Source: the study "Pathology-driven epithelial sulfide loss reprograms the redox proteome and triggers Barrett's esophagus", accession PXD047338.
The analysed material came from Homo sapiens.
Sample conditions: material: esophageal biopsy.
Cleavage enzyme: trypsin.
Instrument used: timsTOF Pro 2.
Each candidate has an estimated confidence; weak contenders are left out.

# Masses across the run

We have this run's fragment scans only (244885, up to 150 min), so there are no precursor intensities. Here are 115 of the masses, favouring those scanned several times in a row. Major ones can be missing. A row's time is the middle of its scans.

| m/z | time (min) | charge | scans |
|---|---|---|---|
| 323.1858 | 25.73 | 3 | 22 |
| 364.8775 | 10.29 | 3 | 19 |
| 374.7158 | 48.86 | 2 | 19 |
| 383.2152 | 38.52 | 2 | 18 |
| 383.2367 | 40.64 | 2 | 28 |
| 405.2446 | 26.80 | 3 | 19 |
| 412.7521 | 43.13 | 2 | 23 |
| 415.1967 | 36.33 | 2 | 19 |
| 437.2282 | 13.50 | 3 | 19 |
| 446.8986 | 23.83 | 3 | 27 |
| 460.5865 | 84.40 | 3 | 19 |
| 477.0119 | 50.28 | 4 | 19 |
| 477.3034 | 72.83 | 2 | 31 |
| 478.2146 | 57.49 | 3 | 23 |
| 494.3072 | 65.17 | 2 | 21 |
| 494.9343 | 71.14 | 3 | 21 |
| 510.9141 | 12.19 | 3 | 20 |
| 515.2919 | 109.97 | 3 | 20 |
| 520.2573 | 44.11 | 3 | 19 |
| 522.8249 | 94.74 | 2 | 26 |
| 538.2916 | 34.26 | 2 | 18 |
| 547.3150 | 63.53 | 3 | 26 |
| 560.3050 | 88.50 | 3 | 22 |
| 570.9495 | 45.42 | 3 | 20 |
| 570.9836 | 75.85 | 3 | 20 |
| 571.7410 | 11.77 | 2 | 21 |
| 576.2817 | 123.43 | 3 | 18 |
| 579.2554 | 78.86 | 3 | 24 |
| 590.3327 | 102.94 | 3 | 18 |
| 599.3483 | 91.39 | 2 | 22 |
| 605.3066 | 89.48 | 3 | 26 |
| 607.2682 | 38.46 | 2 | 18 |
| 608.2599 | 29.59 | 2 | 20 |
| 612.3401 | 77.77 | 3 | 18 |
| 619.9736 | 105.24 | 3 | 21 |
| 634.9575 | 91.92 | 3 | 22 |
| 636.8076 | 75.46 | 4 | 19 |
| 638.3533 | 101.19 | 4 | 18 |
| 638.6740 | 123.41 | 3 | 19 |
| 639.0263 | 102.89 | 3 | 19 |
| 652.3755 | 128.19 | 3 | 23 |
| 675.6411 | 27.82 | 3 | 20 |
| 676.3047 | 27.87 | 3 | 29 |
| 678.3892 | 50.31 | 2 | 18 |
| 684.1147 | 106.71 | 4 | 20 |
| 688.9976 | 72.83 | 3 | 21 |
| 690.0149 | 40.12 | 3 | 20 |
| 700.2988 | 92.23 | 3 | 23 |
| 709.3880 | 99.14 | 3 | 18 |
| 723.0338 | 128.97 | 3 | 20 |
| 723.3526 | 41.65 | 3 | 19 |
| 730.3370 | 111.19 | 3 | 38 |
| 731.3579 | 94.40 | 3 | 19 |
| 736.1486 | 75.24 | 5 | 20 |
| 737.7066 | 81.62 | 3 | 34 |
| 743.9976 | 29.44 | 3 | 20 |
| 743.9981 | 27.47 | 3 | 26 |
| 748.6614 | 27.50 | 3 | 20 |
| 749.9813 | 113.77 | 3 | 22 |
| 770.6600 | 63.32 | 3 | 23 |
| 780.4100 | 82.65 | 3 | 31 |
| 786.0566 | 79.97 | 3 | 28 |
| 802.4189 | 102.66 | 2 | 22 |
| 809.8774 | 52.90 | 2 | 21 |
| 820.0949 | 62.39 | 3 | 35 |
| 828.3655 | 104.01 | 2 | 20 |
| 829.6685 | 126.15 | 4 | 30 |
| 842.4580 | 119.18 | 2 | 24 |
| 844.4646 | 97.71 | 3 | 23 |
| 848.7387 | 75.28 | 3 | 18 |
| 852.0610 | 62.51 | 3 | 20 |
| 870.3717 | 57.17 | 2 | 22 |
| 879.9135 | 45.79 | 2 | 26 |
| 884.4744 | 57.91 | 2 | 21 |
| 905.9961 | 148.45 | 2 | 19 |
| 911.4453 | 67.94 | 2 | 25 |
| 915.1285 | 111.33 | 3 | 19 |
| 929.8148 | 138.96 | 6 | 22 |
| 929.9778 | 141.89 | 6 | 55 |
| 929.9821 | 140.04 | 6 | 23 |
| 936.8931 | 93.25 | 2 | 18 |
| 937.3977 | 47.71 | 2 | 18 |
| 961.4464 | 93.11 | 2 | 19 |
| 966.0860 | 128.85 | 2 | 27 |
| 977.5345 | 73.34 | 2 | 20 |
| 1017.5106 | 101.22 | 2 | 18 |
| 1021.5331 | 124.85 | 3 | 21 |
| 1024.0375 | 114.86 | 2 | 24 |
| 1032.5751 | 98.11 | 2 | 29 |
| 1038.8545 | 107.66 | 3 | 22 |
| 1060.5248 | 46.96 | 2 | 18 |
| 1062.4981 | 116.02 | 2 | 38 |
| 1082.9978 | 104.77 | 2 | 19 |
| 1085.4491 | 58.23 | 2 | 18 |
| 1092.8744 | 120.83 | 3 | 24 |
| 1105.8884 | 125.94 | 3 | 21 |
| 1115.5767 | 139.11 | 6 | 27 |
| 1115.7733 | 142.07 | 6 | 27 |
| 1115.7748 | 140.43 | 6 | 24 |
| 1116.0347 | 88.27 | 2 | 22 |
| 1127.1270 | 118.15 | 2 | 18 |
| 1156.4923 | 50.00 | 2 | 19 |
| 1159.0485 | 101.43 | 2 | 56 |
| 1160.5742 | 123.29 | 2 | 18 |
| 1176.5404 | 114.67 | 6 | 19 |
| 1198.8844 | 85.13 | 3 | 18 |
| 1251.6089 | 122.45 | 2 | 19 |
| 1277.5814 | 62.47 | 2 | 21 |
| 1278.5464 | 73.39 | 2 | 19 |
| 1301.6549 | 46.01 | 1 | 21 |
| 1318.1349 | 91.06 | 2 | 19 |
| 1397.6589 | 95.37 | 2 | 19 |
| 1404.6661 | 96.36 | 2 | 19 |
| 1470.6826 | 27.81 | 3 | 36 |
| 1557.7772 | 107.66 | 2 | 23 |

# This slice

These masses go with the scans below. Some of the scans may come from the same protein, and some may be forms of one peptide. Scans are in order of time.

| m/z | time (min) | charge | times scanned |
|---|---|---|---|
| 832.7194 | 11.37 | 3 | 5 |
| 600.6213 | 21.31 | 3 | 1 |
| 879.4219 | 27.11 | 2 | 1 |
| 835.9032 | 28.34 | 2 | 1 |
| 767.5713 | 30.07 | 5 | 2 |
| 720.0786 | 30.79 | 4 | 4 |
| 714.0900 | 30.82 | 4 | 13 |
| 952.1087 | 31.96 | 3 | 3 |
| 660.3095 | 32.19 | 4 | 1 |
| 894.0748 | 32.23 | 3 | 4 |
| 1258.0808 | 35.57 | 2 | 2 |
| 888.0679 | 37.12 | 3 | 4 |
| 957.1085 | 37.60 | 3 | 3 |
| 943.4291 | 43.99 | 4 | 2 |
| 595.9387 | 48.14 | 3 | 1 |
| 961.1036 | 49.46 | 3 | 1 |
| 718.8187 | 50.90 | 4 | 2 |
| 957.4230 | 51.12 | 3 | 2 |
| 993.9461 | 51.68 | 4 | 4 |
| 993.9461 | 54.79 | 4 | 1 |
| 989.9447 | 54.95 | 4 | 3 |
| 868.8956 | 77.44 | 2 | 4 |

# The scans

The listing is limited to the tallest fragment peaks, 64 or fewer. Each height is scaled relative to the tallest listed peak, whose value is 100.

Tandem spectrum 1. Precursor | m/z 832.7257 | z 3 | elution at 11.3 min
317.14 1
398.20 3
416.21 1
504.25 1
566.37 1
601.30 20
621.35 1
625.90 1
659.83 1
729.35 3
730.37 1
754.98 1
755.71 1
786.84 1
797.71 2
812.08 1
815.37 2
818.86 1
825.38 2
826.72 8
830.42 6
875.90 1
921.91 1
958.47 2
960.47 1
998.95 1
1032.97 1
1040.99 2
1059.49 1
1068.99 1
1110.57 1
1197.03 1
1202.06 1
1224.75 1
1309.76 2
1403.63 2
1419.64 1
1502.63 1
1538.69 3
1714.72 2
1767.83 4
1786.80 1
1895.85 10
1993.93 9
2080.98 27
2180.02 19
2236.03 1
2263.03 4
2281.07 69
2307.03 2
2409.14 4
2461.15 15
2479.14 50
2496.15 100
Peak annotations:
- y5, 504.25
- y6 +P, 601.30
- y7 +Q, 729.35
- y8 +T, 830.42
- y9 +Q, 958.47
- y10 +T, 1059.49
- y19, 1993.93
- y20 +S, 2080.98
- y20^2+, 1040.99
- y21 +V, 2180.02
- y22 +T, 2281.07
- y23 +Q, 2409.14
- b3 +SQT, 317.14
- b4 +V, 416.21
- b9, 825.38
- b15, 1538.69
- b17 +QT, 1767.83
- b18 +Q, 1895.85
- b21^2+ +PGS, 1068.99
- b4-H2O, 398.20
- b14-H2O, 1419.64
- b17-NH3^2+, 875.90
- precursor-H2O^3+, 826.72
Best match: SQTVSHGGARE[Methyl]QGQTQTQPGSGQR
Chance of being right: 0.45
Not ruled out: SQTVSHGGAR[Methyl]EQGQTQTQPGSGQR (0.40)
From: Cornulin (CRNN, Q9UBG3)

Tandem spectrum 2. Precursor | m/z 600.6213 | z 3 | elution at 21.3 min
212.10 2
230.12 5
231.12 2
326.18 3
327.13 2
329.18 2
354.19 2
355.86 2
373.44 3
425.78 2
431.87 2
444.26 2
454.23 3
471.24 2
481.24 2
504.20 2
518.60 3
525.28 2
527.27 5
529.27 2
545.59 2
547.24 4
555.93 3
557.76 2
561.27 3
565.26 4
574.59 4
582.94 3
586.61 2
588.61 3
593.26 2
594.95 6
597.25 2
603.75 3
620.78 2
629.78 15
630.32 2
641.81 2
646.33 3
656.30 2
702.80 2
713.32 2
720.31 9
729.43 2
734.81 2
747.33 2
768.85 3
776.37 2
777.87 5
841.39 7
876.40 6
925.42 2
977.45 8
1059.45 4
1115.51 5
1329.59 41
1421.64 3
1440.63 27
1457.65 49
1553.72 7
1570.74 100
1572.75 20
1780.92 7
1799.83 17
Peak annotations:
- y4, 547.24
- y7 +ETV, 876.40
- y8 +T, 977.45
- y9^2+ +H, 557.76
- y11^2+ +GS, 629.78
- y12 +A, 1329.59
- y13 +Q, 1457.65
- y14 +I, 1570.74
- y11-H2O^2+, 620.78
- y13-NH3, 1440.63
- y14-NH3, 1553.72
- y15-NH3^2+, 841.39
- b2-H2O, 212.10
- b4-NH3, 454.23
Best match: TQIQAGSHTETVEQDR
Chance of being right: 0.99
From: Cornulin (CRNN, Q9UBG3)

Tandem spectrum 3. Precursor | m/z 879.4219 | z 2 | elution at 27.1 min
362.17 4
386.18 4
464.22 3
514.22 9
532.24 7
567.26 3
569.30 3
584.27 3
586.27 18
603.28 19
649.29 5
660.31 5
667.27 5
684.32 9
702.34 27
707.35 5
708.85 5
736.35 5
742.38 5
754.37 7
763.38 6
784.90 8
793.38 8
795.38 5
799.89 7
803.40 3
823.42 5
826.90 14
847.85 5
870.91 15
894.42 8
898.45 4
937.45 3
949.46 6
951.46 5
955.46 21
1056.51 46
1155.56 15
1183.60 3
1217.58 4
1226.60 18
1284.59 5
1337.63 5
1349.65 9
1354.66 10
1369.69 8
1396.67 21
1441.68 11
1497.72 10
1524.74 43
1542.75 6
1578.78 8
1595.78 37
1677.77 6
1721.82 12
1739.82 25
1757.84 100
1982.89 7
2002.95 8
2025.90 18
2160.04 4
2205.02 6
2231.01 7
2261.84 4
Peak annotations:
- y4, 362.17
- y9, 898.45
- y10 +G, 955.46
- y11 +T, 1056.51
- y12 +V, 1155.56
- y13 +A, 1226.60
- y14 +Q, 1354.66
- y15 +S, 1441.68
- y16 +T, 1542.75
- b5, 532.24
- b6 +A, 603.28
- b7 +V, 702.34
- b8 +T, 803.40
- b14, 1396.67
- b15 +Q, 1524.74
- b16 +A, 1595.78
- b17^2+ +G, 826.90
- y8-H2O, 823.42
- y10-H2O, 937.45
- y14-NH3, 1337.63
- y16-NH3^2+, 763.38
- b5-H2O, 514.22
- b15-NH3^2+, 754.37
- b16-NH3, 1578.78
- precursor-NH3^2+, 870.91
- precursor, 1757.84
Best match: SQTSQAVTGGHTQIQAGS
Chance of being right: 0.99
From: Cornulin (CRNN, Q9UBG3)

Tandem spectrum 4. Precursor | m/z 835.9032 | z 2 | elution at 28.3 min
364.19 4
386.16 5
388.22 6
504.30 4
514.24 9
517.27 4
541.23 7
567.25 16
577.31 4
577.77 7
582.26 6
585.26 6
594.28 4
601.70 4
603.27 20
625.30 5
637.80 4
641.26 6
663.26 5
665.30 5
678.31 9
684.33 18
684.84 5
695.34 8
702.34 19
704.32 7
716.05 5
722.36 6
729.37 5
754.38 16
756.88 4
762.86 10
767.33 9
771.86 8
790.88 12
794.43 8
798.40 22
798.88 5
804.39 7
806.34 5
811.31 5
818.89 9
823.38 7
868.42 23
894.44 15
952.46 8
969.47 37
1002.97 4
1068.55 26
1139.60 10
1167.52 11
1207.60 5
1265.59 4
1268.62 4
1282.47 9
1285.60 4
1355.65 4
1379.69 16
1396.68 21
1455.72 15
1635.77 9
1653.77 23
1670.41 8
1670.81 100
Compared with scan 3, the neutral mass is about 87.04 Da lighter. Recurring here: that scan's b6, b7 and b14. Shifted by that mass: scan 3's y10 to 868.42 (y9 here), y11 to 969.47 (y10 here), y12 to 1068.55 (y11 here), y16 to 1455.72 (y15 here).
Peak annotations:
- y4, 388.22
- y7 +HTQ, 754.38
- y9 +GG, 868.42
- y10 +T, 969.47
- y11 +V, 1068.55
- y12 +A, 1139.60
- y15 +TSQ, 1455.72
- b6, 603.27
- b7 +V, 702.34
- b14, 1396.68
- b15^2+ +Q, 762.86
- b16^2+ +A, 798.40
- y10-NH3, 952.46
- b4-H2O, 386.16
- b6-H2O, 585.26
- b7-H2O, 684.33
- b13-H2O, 1265.59
- precursor, 1670.81
Best match: SQTSQAVTGGHTQIQAG
Chance of being right: 0.99
From: Cornulin (CRNN, Q9UBG3)

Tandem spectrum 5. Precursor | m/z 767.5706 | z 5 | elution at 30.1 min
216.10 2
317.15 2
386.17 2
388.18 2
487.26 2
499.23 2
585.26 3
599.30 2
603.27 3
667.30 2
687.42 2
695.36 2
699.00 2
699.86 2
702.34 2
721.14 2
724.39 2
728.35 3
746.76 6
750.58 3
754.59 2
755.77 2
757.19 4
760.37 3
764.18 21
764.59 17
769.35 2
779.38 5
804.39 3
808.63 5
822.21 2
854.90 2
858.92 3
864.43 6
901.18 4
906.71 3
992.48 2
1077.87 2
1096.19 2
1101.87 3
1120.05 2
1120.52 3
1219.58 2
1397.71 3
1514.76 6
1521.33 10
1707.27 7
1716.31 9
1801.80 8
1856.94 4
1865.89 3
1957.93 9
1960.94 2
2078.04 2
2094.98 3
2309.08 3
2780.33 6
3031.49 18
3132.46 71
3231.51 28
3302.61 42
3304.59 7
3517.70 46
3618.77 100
Against scan 3, this peptide measures about 2075.99 Da heavier. The peaks in common include scan 3's b6 and b7. Shifted by that mass: that scan's y10 to 3031.49 (y29 here), y11 to 3132.46 (y30 here), y12 to 3231.51 (y31 here), y13 to 3302.61 (y32 here), y15 to 3517.70 (y34 here).
Peak annotations:
- y13^2+, 699.86
- y16^2+ +TVE, 864.43
- y18 +TE, 1957.93
- y19 +H, 2094.98
- y19^3+, 699.00
- y21^2+ +GS, 1120.05
- y23^2+ +QA, 1219.58
- y26 +TQI, 2780.33
- y29 +GGH, 3031.49
- y30 +T, 3132.46
- y31 +V, 3231.51
- y31^3+, 1077.87
- y32 +A, 3302.61
- y34 +SQ, 3517.70
- y35 +T, 3618.77
- b2 +SQ, 216.10
- b3 +T, 317.15
- b6 +SQA, 603.27
- b7 +V, 702.34
- b6-H2O, 585.26
- b20-NH3, 1960.94
Best match: SQTSQAVTGGHTQIQAGSHTETVEQDRSQTVSHGGAR
Chance of being right: 0.90
From: Cornulin (CRNN, Q9UBG3)

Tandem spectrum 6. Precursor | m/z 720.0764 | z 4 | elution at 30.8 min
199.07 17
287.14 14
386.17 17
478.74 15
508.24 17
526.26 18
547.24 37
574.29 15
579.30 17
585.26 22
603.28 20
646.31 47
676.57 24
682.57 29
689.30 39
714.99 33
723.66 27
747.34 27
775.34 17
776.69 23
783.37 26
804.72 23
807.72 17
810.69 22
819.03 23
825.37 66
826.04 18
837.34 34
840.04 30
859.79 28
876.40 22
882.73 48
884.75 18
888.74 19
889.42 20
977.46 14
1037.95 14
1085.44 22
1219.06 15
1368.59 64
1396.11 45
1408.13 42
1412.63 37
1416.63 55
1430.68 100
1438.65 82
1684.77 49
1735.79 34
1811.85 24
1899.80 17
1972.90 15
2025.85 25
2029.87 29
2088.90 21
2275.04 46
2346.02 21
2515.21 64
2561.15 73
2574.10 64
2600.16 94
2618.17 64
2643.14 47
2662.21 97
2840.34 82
Peak annotations: nothing assigned
Best match: unknown

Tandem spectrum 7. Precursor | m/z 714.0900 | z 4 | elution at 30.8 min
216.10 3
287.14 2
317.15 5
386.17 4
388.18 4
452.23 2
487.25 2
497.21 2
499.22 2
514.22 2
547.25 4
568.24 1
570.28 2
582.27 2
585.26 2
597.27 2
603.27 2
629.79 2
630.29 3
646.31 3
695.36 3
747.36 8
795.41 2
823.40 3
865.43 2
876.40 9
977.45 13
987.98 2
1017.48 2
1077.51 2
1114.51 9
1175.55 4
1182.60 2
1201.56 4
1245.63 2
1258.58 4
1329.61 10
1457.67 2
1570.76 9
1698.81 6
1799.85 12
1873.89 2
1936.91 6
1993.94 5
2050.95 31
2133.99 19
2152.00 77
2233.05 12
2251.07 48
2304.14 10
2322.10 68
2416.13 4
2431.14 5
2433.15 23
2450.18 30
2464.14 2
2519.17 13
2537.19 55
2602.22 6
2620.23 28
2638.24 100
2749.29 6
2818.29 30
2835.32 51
Relative to scan 5, this peptide measures about 980.49 Da lighter. The peaks in common include scan 5's b2, b3 and b6. Shifted by that mass, divided by the ion's charge: scan 5's y18 to 977.45 (y8 here), y19 to 1114.51 (y9 here), y21^2+ to 629.79 (y11^2+ here), y26 to 1799.85 (y16 here), y30 to 2152.00 (y20 here).
Peak annotations:
- y4, 547.25
- y5 +V, 646.31
- y6 +T, 747.36
- y7 +E, 876.40
- y8 +T, 977.45
- y9 +H, 1114.51
- y10 +S, 1201.56
- y11 +G, 1258.58
- y11^2+, 629.79
- y12 +A, 1329.61
- y13 +Q, 1457.67
- y14 +I, 1570.76
- y15 +Q, 1698.81
- y16 +T, 1799.85
- y17 +H, 1936.91
- y18 +G, 1993.94
- y19 +G, 2050.95
- y20 +T, 2152.00
- y21 +V, 2251.07
- y22 +A, 2322.10
- y23 +Q, 2450.18
- y24 +S, 2537.19
- y25 +T, 2638.24
- b2 +SQ, 216.10
- b3 +T, 317.15
- b6 +SQA, 603.27
- y19-NH3^2+, 1017.48
- y20-H2O, 2133.99
- y21-H2O, 2233.05
- y22-H2O, 2304.14
- y23-NH3, 2433.15
- y24-H2O, 2519.17
- y25-H2O, 2620.23
- y26-NH3, 2749.29
- b4-H2O, 386.17
- b5-H2O, 514.22
- b6-H2O, 585.26
- internal-SQA, 287.14
- internal-TSQA, 388.18
- y11^2+ isotope, 630.29
Best match: SQTSQAVTGGHTQIQAGSHTETVEQDR
Chance of being right: 0.99
From: Cornulin (CRNN, Q9UBG3)

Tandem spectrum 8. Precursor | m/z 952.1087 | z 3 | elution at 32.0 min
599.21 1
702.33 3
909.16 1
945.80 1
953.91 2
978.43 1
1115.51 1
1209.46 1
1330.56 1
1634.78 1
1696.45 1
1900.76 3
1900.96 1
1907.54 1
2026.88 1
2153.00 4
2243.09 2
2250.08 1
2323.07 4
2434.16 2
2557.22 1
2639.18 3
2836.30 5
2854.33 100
Compared with scan 7, the neutral mass is about 0.97 Da heavier. Moved by the same mass: that scan's y8 to 978.43, y9 to 1115.51, y12 to 1330.56, y20 to 2153.00, y22 to 2323.07.
Peak annotations:
- y8, 978.43
- y9 +H, 1115.51
- y12 +AGS, 1330.56
- y20, 2153.00
- y22 +AV, 2323.07
- y25 +TSQ, 2639.18
- b7, 702.33
- y23-NH3, 2434.16
- b17-H2O, 1634.78
Best match: SQTSQAVTGGHTQIQAGSHTETVEQ[Deamidated]DR
Chance of being right: 0.50
From: Cornulin (CRNN, Q9UBG3), if the peptide is right

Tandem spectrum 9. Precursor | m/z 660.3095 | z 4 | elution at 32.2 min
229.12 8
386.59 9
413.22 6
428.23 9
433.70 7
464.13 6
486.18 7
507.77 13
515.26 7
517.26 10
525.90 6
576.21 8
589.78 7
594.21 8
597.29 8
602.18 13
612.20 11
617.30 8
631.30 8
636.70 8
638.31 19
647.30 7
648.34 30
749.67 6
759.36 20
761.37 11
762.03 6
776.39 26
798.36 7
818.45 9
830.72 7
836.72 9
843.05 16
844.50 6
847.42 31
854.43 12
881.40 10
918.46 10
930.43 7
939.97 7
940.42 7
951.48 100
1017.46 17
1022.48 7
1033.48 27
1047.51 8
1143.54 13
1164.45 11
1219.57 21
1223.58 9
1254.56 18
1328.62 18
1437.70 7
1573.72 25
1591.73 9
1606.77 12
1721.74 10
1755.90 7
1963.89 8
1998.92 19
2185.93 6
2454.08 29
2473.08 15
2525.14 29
Peak annotations:
- y5, 648.34
- y6 +Q, 776.39
- y7 +A, 847.42
- y8 +A, 918.46
- y9 +D, 1033.48
- y9^2+, 517.26
- y15, 1591.73
- y22^3+, 761.37
- y24 +DQ, 2525.14
- b2 +LD, 229.12
- b10, 1047.51
- y5-NH3, 631.30
- y6-NH3, 759.36
- y10-H2O, 1143.54
- y12-H2O, 1328.62
- y15-H2O, 1573.72
- y24-NH3^2+, 1254.56
- b9-H2O, 930.43
- b10-H2O^2+, 515.26
- b13-NH3^2+, 638.31
- b24-H2O^2+, 1223.58
Best match: LDQGNLHT[Dehydrated]SVSSAQGQDAAQSEEKR
Chance of being right: 0.15
Not ruled out: LDQGNLHTS[Dehydrated]VSSAQGQDAAQSEEKR (0.15); LD[Dehydrated]QGNLHTSVSSAQGQDAAQSEEKR (0.05)
From: Cornulin (CRNN, Q9UBG3), if the peptide is right

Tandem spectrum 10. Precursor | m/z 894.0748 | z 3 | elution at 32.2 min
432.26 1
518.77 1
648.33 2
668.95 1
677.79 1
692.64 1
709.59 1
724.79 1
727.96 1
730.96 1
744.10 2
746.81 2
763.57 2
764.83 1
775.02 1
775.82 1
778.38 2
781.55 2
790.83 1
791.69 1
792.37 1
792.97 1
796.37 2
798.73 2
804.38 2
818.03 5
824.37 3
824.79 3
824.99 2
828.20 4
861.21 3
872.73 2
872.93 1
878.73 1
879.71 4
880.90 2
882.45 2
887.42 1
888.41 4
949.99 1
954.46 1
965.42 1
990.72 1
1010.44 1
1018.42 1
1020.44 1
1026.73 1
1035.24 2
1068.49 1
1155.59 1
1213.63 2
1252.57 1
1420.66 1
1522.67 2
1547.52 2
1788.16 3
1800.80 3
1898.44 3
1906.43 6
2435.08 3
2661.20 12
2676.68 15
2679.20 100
Peak annotations:
- y3 +EKR, 432.26
- y5 +SE, 648.33
- y14^2+, 764.83
- y19^2+, 1020.44
- y23^3+, 818.03
- b7, 778.38
- y23-NH3, 2435.08
- b14-H2O, 1420.66
Best match: LDQGNLHTSVSSAQGQDAAQSEEKR with an aluminium ion in place of three protons (+23.958 Da) (unlocalised)
Chance of being right: 0.40
From: Cornulin (CRNN, Q9UBG3), if the peptide is right

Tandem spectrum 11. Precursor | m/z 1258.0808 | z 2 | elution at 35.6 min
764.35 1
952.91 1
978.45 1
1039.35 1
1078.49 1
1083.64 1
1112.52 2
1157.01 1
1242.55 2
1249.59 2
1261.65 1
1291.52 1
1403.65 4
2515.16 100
Peak annotations:
- y8, 764.35
- y13, 1249.59
- y15 +PG, 1403.65
- b11, 1112.52
- precursor, 2515.16
Best match: QVSNPEAGETVPGGQAQTGASTESGR
Chance of being right: 0.60
From: Cornulin (CRNN, Q9UBG3), if the peptide is right

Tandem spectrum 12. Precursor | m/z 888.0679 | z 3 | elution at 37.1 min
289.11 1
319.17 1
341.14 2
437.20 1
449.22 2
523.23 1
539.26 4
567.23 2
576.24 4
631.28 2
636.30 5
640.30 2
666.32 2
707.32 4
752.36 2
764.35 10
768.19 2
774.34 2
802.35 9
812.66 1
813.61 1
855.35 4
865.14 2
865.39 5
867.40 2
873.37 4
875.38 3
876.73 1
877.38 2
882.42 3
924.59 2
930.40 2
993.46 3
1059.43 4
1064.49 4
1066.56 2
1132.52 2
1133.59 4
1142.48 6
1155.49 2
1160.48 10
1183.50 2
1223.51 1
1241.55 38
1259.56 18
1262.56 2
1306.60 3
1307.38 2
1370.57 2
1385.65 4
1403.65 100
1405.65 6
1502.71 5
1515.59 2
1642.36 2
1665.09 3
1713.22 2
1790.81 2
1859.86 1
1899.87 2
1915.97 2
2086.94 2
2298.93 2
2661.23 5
Peak annotations:
- y3 +SGR, 319.17
- y6 +STE, 636.30
- y7 +A, 707.32
- y8 +G, 764.35
- y9 +T, 865.39
- y10 +Q, 993.46
- y11 +A, 1064.49
- y14 +GGQ, 1306.60
- y15 +P, 1403.65
- y16 +V, 1502.71
- y22, 2086.94
- b5, 576.24
- b7 +PE, 802.35
- b8 +A, 873.37
- b9 +G, 930.40
- b10 +E, 1059.43
- b11 +T, 1160.48
- b12 +V, 1259.56
- y15-H2O, 1385.65
- b8-H2O, 855.35
- b11-H2O, 1142.48
- b12-H2O, 1241.55
- internal-NPE, 341.14
Best match: M[Oxidation]QVSNPEAGETVPGGQAQTGASTESGR
Chance of being right: 0.98
From: Cornulin (CRNN, Q9UBG3)

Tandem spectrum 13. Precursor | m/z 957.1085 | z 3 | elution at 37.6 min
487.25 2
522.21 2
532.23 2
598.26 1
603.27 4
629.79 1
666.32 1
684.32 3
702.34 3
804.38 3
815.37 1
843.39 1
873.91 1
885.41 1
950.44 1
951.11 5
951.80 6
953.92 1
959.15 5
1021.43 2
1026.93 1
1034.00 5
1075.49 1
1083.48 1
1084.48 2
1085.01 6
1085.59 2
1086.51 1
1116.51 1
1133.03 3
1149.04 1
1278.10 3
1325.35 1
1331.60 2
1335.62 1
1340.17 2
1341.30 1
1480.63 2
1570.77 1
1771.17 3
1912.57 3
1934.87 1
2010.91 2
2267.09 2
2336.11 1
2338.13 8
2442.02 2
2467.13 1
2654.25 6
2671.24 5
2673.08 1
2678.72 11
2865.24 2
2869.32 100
Peak annotations:
- y11^2+, 629.79
- y14 +IQA, 1570.77
- y20^2+, 1084.48
- y21 +V, 2267.09
- y22 +A, 2338.13
- y25 +TSQ, 2654.25
- b5, 532.23
- b6 +A, 603.27
- b7 +V, 702.34
- y17-H2O, 1934.87
- y20-H2O^2+, 1075.49
- b7-H2O, 684.32
- b9-NH3, 843.39
- precursor-H2O^3+, 951.11
Best match: SQTSQAVTGGH[Oxidation]TQIQAGSHTETVEQDR
Chance of being right: 0.35
From: Cornulin (CRNN, Q9UBG3), if the peptide is right

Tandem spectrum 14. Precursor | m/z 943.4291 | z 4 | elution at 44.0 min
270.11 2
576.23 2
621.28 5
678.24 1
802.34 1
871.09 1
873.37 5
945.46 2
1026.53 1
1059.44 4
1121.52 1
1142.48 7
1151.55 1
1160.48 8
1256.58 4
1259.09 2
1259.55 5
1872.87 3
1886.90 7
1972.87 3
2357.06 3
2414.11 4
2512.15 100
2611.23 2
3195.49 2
Compared with scan 12, this peptide measures about 1108.51 Da heavier. Recurring here: that scan's b5, b7, b8, b10, b11 and b12. Shifted by that mass: that scan's y8 to 1872.87 (y17 here), y15 to 2512.15 (y24 here), y16 to 2611.23 (y25 here), y22 to 3195.49 (y31 here).
Peak annotations:
- y17, 1872.87
- y24, 2512.15
- y24^2+, 1256.58
- y25 +V, 2611.23
- y25^3+, 871.09
- y31, 3195.49
- b5, 576.23
- b7 +PE, 802.34
- b8 +A, 873.37
- b10 +GE, 1059.44
- b11 +T, 1160.48
- b12 +V, 1259.55
- b11-H2O, 1142.48
Best match: M[Oxidation]QVSNPEAGETVPGGQAQTGASTESGRQEWSSTHPR
Chance of being right: 0.60
From: Cornulin (CRNN, Q9UBG3), if the peptide is right

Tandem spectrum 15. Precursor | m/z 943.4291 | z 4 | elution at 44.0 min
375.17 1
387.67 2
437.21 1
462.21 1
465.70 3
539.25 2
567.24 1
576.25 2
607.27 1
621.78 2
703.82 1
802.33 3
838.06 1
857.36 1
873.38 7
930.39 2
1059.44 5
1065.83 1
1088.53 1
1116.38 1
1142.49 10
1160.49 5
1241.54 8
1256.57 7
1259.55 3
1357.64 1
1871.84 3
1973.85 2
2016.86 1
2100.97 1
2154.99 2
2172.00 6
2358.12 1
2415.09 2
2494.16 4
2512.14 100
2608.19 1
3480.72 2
Relative to scan 12, this peptide measures about 1108.51 Da heavier. The peaks in common include scan 12's b5, b7, b8, b9, b10, b11 and b12. Shifted by that mass: scan 12's y14 to 2415.09 (y23 here), y15 to 2512.14 (y24 here).
Peak annotations:
- y22, 2358.12
- y23 +G, 2415.09
- y24 +P, 2512.14
- y24^2+, 1256.57
- y24^3+, 838.06
- y31^3+, 1065.83
- b3 +M[Oxidation]QV, 375.17
- b5 +SN, 576.25
- b7 +PE, 802.33
- b8 +A, 873.38
- b9 +G, 930.39
- b10 +E, 1059.44
- b11 +T, 1160.49
- b12 +V, 1259.55
- y20-H2O, 2154.99
- y24-H2O, 2494.16
- b11-H2O, 1142.49
- b12-H2O, 1241.54
Best match: M[Oxidation]QVSNPEAGETVPGGQAQTGASTESGRQEWSSTHPR
Chance of being right: 0.90
From: Cornulin (CRNN, Q9UBG3)

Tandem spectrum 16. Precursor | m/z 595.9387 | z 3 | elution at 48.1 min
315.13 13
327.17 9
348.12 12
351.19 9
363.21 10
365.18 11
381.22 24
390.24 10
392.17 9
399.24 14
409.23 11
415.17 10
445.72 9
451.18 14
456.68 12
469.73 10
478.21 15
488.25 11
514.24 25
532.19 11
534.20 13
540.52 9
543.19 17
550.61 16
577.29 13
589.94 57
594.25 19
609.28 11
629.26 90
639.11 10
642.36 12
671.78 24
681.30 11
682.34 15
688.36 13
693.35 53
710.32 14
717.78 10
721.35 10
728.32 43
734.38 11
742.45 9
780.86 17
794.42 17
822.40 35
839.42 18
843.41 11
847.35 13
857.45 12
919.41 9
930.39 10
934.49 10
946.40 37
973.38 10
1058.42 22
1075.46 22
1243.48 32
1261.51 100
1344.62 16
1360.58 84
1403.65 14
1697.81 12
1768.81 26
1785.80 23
Peak annotations:
- y4, 514.24
- y5 +D, 629.26
- y5^2+, 315.13
- y6 +V, 728.32
- y7 +W[Dioxidation], 946.40
- y8 +E, 1075.46
- y10 +GE, 1261.51
- y11 +V, 1360.58
- y13^2+ +TV, 780.86
- b3 +QPT, 327.17
- y6-H2O, 710.32
- y8-NH3, 1058.42
- y10-H2O, 1243.48
- y11-H2O^2+, 671.78
- b7-H2O, 693.35
- b8-H2O, 822.40
- precursor-H2O^3+, 589.94
- precursor, 1785.80
Best match: QPTVVGEEW[Dioxidation]VDDHSR
Chance of being right: 0.90
From: Cornulin (CRNN, Q9UBG3)

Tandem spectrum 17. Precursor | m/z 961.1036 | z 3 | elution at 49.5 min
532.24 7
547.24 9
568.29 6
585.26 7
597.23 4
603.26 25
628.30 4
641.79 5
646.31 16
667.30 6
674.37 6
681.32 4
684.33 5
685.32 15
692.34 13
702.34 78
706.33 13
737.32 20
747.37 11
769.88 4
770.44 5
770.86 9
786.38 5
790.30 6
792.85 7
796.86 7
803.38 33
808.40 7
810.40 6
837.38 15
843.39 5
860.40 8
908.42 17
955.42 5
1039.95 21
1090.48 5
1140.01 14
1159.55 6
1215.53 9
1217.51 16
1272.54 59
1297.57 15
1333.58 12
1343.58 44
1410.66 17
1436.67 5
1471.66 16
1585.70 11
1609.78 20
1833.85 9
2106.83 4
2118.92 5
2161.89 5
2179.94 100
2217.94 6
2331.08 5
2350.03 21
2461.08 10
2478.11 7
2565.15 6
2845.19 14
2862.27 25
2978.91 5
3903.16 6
Peak annotations:
- y4, 547.24
- y5 +V, 646.31
- y6 +T, 747.37
- y19^2+, 1039.95
- y20 +T, 2179.94
- y20^2+, 1090.48
- y21^2+ +V, 1140.01
- y23 +QA, 2478.11
- y24 +S, 2565.15
- b5, 532.24
- b6 +A, 603.26
- b7 +V, 702.34
- b8 +T, 803.38
- b9 +G, 860.40
- y5-H2O, 628.30
- y23-NH3, 2461.08
- b6-H2O, 585.26
- b7-H2O, 684.33
- b7-NH3, 685.32
- b8-NH3, 786.38
- b9-NH3, 843.39
- b23-NH3^2+, 1159.55
- precursor-NH3^3+, 955.42
Best match: SQTSQAVTGGHTQIQAGSHT[Formyl]ETVEQDR
Chance of being right: 0.15
Not ruled out: SQTSQAVTGGHT[Formyl]QIQAGSHTETVEQDR (0.10); SQTSQAVTGGHTQIQAGS[Formyl]HTETVEQDR (0.10)
From: Cornulin (CRNN, Q9UBG3), if the peptide is right

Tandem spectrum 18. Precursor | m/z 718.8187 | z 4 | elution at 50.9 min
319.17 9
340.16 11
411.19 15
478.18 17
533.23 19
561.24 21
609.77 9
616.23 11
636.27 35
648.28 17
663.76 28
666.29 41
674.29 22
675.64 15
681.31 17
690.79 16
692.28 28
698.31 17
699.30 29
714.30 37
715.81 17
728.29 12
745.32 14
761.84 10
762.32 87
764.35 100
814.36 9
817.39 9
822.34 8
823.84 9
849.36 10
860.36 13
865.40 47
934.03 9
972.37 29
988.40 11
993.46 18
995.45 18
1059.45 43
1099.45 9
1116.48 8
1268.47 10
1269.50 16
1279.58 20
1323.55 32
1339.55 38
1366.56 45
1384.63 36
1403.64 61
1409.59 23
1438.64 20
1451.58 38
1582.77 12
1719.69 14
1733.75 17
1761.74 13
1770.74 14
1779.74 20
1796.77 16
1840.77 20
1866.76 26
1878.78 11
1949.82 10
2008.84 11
Peak annotations:
- y3 +SGR, 319.17
- y8, 764.35
- y9 +T, 865.40
- y10 +Q, 993.46
- y15, 1403.64
- b4, 561.24
- b5 +S, 648.28
- b6 +N, 762.32
- b8 +PE, 988.40
- b9 +A, 1059.45
- b10 +G, 1116.48
- y19-NH3, 1796.77
- b9-CH4SO, 995.45
- b10-NH3, 1099.45
- b13-H2O, 1451.58
- precursor-H2O^4+, 714.30
- internal-PGGQ, 340.16
Best match: WM[Oxidation]QVSNPEAGETVPGGQAQTGASTESGR, carrying an aluminium ion in place of three protons (+23.958 Da) at an undetermined site
Chance of being right: 0.25
Not ruled out: W[Oxidation]MQVSNPEAGETVPGGQAQTGASTESGR, carrying an aluminium ion in place of three protons (+23.958 Da) at an undetermined site (0.15)
From: Cornulin (CRNN, Q9UBG3), if the peptide is right

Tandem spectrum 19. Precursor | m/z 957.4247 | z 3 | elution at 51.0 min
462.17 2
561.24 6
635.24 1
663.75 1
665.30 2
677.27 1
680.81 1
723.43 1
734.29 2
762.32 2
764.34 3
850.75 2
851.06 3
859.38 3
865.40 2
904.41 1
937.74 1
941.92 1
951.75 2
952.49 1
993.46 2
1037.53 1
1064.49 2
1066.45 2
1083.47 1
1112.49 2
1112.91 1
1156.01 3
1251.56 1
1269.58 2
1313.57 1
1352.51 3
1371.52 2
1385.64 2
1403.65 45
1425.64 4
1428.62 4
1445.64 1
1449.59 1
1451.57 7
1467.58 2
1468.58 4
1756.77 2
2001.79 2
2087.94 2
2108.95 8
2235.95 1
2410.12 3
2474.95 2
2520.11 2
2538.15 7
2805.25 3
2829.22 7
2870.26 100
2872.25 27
Peak annotations:
- y8, 764.34
- y9 +T, 865.40
- y10 +Q, 993.46
- y11 +A, 1064.49
- y15, 1403.65
- y20^2+, 941.92
- y22 +PE, 2108.95
- b3 +WM[Oxidation]Q, 462.17
- b4 +V, 561.24
- b6 +SN, 762.32
- b7 +P, 859.38
- b13, 1467.58
- y15-H2O, 1385.64
- y26-NH3, 2520.11
- b13-H2O, 1449.59
- precursor-NH3^3+, 951.75
Best match: WM[Oxidation]QVSNPEAGETVPGGQAQTGASTESGR, carrying a sodium ion in place of a proton (+21.982 Da) at an undetermined site
Chance of being right: 0.20
Not ruled out: W[Oxidation]MQVSNPEAGETVPGGQAQTGASTESGR and a sodium ion in place of a proton (+21.982 Da), position not fixed by the fragments (0.15)
From: Cornulin (CRNN, Q9UBG3), if the peptide is right

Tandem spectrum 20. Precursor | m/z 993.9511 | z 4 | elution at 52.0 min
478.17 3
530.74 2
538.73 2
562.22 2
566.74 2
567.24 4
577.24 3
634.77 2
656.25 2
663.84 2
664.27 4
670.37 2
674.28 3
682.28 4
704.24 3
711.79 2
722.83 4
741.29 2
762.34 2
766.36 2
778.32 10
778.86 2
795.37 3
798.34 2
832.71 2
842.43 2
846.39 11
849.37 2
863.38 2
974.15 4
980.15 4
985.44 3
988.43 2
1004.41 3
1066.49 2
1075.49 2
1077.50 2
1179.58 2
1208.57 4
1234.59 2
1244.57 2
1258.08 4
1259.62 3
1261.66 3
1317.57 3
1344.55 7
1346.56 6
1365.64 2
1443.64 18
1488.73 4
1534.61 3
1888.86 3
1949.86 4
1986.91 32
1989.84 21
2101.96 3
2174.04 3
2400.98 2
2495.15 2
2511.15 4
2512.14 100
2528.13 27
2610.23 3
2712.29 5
Peak annotations:
- y13^2+, 778.86
- y19, 2101.96
- y24, 2512.14
- y26 +TV, 2712.29
- y35^3+, 1208.57
- b3 +W[Oxidation]M[Oxidation]Q, 478.17
- b4 +V, 577.24
- b5 +S, 664.27
- b6 +N, 778.32
- b8 +PE, 1004.41
- y24-NH3, 2495.15
- b12-H2O, 1344.55
- b13-H2O, 1443.64
- b25-H2O, 2528.13
Best match: W[Oxidation]M[Oxidation]QVSNPEAGETVPGGQAQTGASTESGRQEWSSTHPR
Chance of being right: 0.40
From: Cornulin (CRNN, Q9UBG3), if the peptide is right

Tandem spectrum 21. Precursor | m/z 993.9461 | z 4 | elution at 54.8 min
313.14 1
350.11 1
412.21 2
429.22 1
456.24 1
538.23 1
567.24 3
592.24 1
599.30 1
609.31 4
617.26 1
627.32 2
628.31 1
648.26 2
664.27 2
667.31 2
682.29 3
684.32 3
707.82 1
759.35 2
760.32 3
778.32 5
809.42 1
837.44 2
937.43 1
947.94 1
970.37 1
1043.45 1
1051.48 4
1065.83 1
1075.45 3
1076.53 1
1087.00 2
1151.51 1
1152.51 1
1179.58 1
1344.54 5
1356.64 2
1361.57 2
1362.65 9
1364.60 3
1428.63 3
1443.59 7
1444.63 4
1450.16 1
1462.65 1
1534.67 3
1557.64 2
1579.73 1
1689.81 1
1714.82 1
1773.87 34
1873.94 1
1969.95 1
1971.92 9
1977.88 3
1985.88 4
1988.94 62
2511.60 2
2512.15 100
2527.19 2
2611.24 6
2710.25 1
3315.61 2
Peak annotations:
- y19^2+, 1051.48
- y20^2+ +A, 1087.00
- y24, 2512.15
- y25 +V, 2611.24
- y26^2+ +T, 1356.64
- y31^3+, 1065.83
- b5, 664.27
- b6 +N, 778.32
- b9 +PEA, 1075.45
- y6-NH3, 667.31
Best match: W[Dioxidation]MQVSNPEAGETVPGGQAQTGASTESGRQEWSSTHPR
Chance of being right: 0.20
Not ruled out: WM[Dioxidation]QVSNPEAGETVPGGQAQTGASTESGRQEWSSTHPR (0.20)
From: Cornulin (CRNN, Q9UBG3), if the peptide is right

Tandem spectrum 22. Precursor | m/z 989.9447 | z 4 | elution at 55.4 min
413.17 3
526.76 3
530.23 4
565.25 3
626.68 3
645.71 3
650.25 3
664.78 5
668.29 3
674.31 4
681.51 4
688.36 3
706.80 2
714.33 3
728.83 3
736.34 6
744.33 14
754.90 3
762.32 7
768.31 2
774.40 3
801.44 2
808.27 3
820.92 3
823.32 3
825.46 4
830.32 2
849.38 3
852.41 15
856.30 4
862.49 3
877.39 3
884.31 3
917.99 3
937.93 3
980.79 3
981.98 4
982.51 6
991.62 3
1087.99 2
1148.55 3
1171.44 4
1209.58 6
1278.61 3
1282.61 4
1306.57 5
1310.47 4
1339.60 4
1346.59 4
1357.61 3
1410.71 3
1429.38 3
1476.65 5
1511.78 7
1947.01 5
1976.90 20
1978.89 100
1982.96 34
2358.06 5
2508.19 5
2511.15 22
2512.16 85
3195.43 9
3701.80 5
Peak annotations:
- y12^2+, 714.33
- y22, 2358.06
- y31, 3195.43
- b6, 762.32
- y7-H2O, 852.41
- y29-NH3^2+, 1476.65
- precursor^2+, 1978.89
Best match: WM[Oxidation]QVSNPEAGETVPGGQAQTGASTESGRQEWSSTHPR
Chance of being right: 0.25
Not ruled out: W[Oxidation]MQVSNPEAGETVPGGQAQTGASTESGRQEWSSTHPR (0.15)
From: Cornulin (CRNN, Q9UBG3), if the peptide is right

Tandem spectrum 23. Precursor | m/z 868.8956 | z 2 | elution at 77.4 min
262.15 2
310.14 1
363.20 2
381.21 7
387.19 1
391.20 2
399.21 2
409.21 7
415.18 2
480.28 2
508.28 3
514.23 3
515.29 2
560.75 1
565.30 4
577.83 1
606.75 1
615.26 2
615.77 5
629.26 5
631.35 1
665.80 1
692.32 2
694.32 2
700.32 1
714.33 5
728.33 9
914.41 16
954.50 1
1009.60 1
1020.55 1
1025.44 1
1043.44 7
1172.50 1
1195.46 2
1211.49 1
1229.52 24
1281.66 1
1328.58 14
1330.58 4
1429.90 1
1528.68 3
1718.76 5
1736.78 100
Compared with scan 16, the neutral mass is about 49.02 Da lighter. The peaks in common include that scan's y4, y5 and y6.
Peak annotations:
- y2 +SR, 262.15
- y3 +H, 399.21
- y4 +D, 514.23
- y5 +D, 629.26
- y6 +V, 728.33
- y7 +W, 914.41
- y8 +E, 1043.44
- y9 +E, 1172.50
- y10 +G, 1229.52
- y10^2+, 615.26
- y11 +V, 1328.58
- y12^2+ +V, 714.33
- y13 +T, 1528.68
- b3 +[Gln->pyro-Glu]-QPT, 310.14
- b4 +V, 409.21
- b5 +V, 508.28
- b6 +G, 565.30
- y8-H2O, 1025.44
- y10-H2O, 1211.49
- y10-NH3^2+, 606.75
- b4-H2O, 391.20
- a5, 480.28
- precursor, 1736.78
- internal-VGEE, 415.18
Best match: [Gln->pyro-Glu]-QPTVVGEEWVDDHSR
Chance of being right: 0.99
From: Cornulin (CRNN, Q9UBG3)

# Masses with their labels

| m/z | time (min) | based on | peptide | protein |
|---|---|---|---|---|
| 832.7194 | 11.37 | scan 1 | SQTVSHGGARE[Methyl]QGQTQTQPGSGQR (site uncertain) | CRNN |
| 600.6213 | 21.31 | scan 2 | TQIQAGSHTETVEQDR | CRNN |
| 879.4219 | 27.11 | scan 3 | SQTSQAVTGGHTQIQAGS | CRNN |
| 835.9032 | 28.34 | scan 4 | SQTSQAVTGGHTQIQAG | CRNN |
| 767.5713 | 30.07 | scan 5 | SQTSQAVTGGHTQIQAGSHTETVEQDRSQTVSHGGAR | CRNN |
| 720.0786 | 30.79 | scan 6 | unknown | - |
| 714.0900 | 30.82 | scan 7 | SQTSQAVTGGHTQIQAGSHTETVEQDR | CRNN |
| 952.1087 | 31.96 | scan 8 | SQTSQAVTGGHTQIQAGSHTETVEQ[Deamidated]DR (uncertain) | CRNN, if the peptide is right |
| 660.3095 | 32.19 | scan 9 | LDQGNLHT[Dehydrated]SVSSAQGQDAAQSEEKR (only a guess) | CRNN, if the peptide is right |
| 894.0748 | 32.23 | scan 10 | LDQGNLHTSVSSAQGQDAAQSEEKR with an aluminium ion in place of three protons (+23.958 Da); the site is not settled (only a guess) | CRNN, if the peptide is right |
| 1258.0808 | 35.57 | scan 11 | QVSNPEAGETVPGGQAQTGASTESGR (uncertain) | CRNN, if the peptide is right |
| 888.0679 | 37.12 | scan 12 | M[Oxidation]QVSNPEAGETVPGGQAQTGASTESGR | CRNN |
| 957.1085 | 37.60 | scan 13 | SQTSQAVTGGH[Oxidation]TQIQAGSHTETVEQDR (only a guess) | CRNN, if the peptide is right |
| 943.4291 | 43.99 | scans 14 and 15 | M[Oxidation]QVSNPEAGETVPGGQAQTGASTESGRQEWSSTHPR | CRNN |
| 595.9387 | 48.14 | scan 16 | QPTVVGEEW[Dioxidation]VDDHSR | CRNN |
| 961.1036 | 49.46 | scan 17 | SQTSQAVTGGHTQIQAGSHT[Formyl]ETVEQDR (only a guess) | CRNN, if the peptide is right |
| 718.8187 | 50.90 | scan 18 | WM[Oxidation]QVSNPEAGETVPGGQAQTGASTESGR with an aluminium ion in place of three protons (+23.958 Da) (unlocalised) (only a guess) | CRNN, if the peptide is right |
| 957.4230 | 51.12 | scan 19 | WM[Oxidation]QVSNPEAGETVPGGQAQTGASTESGR plus a sodium ion in place of a proton (+21.982 Da), site not determined (only a guess) | CRNN, if the peptide is right |
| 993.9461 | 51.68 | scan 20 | W[Oxidation]M[Oxidation]QVSNPEAGETVPGGQAQTGASTESGRQEWSSTHPR (only a guess) | CRNN, if the peptide is right |
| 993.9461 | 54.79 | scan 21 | W[Dioxidation]MQVSNPEAGETVPGGQAQTGASTESGRQEWSSTHPR (only a guess) | CRNN, if the peptide is right |
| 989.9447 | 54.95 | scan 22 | WM[Oxidation]QVSNPEAGETVPGGQAQTGASTESGRQEWSSTHPR (only a guess) | CRNN, if the peptide is right |
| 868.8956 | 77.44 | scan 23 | [Gln->pyro-Glu]-QPTVVGEEWVDDHSR | CRNN |

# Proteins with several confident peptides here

- Scans 1, 2, 3, 4, 5, 7, 12, 15, 16 and 23: 9 peptides of Cornulin (CRNN, Q9UBG3). These scans cover residues 336-386, 388-423 and 434-448 of its 495 residues. Scans 8, 9, 10, 11, 13, 14, 17, 18, 19, 20, 21 and 22 may belong here too.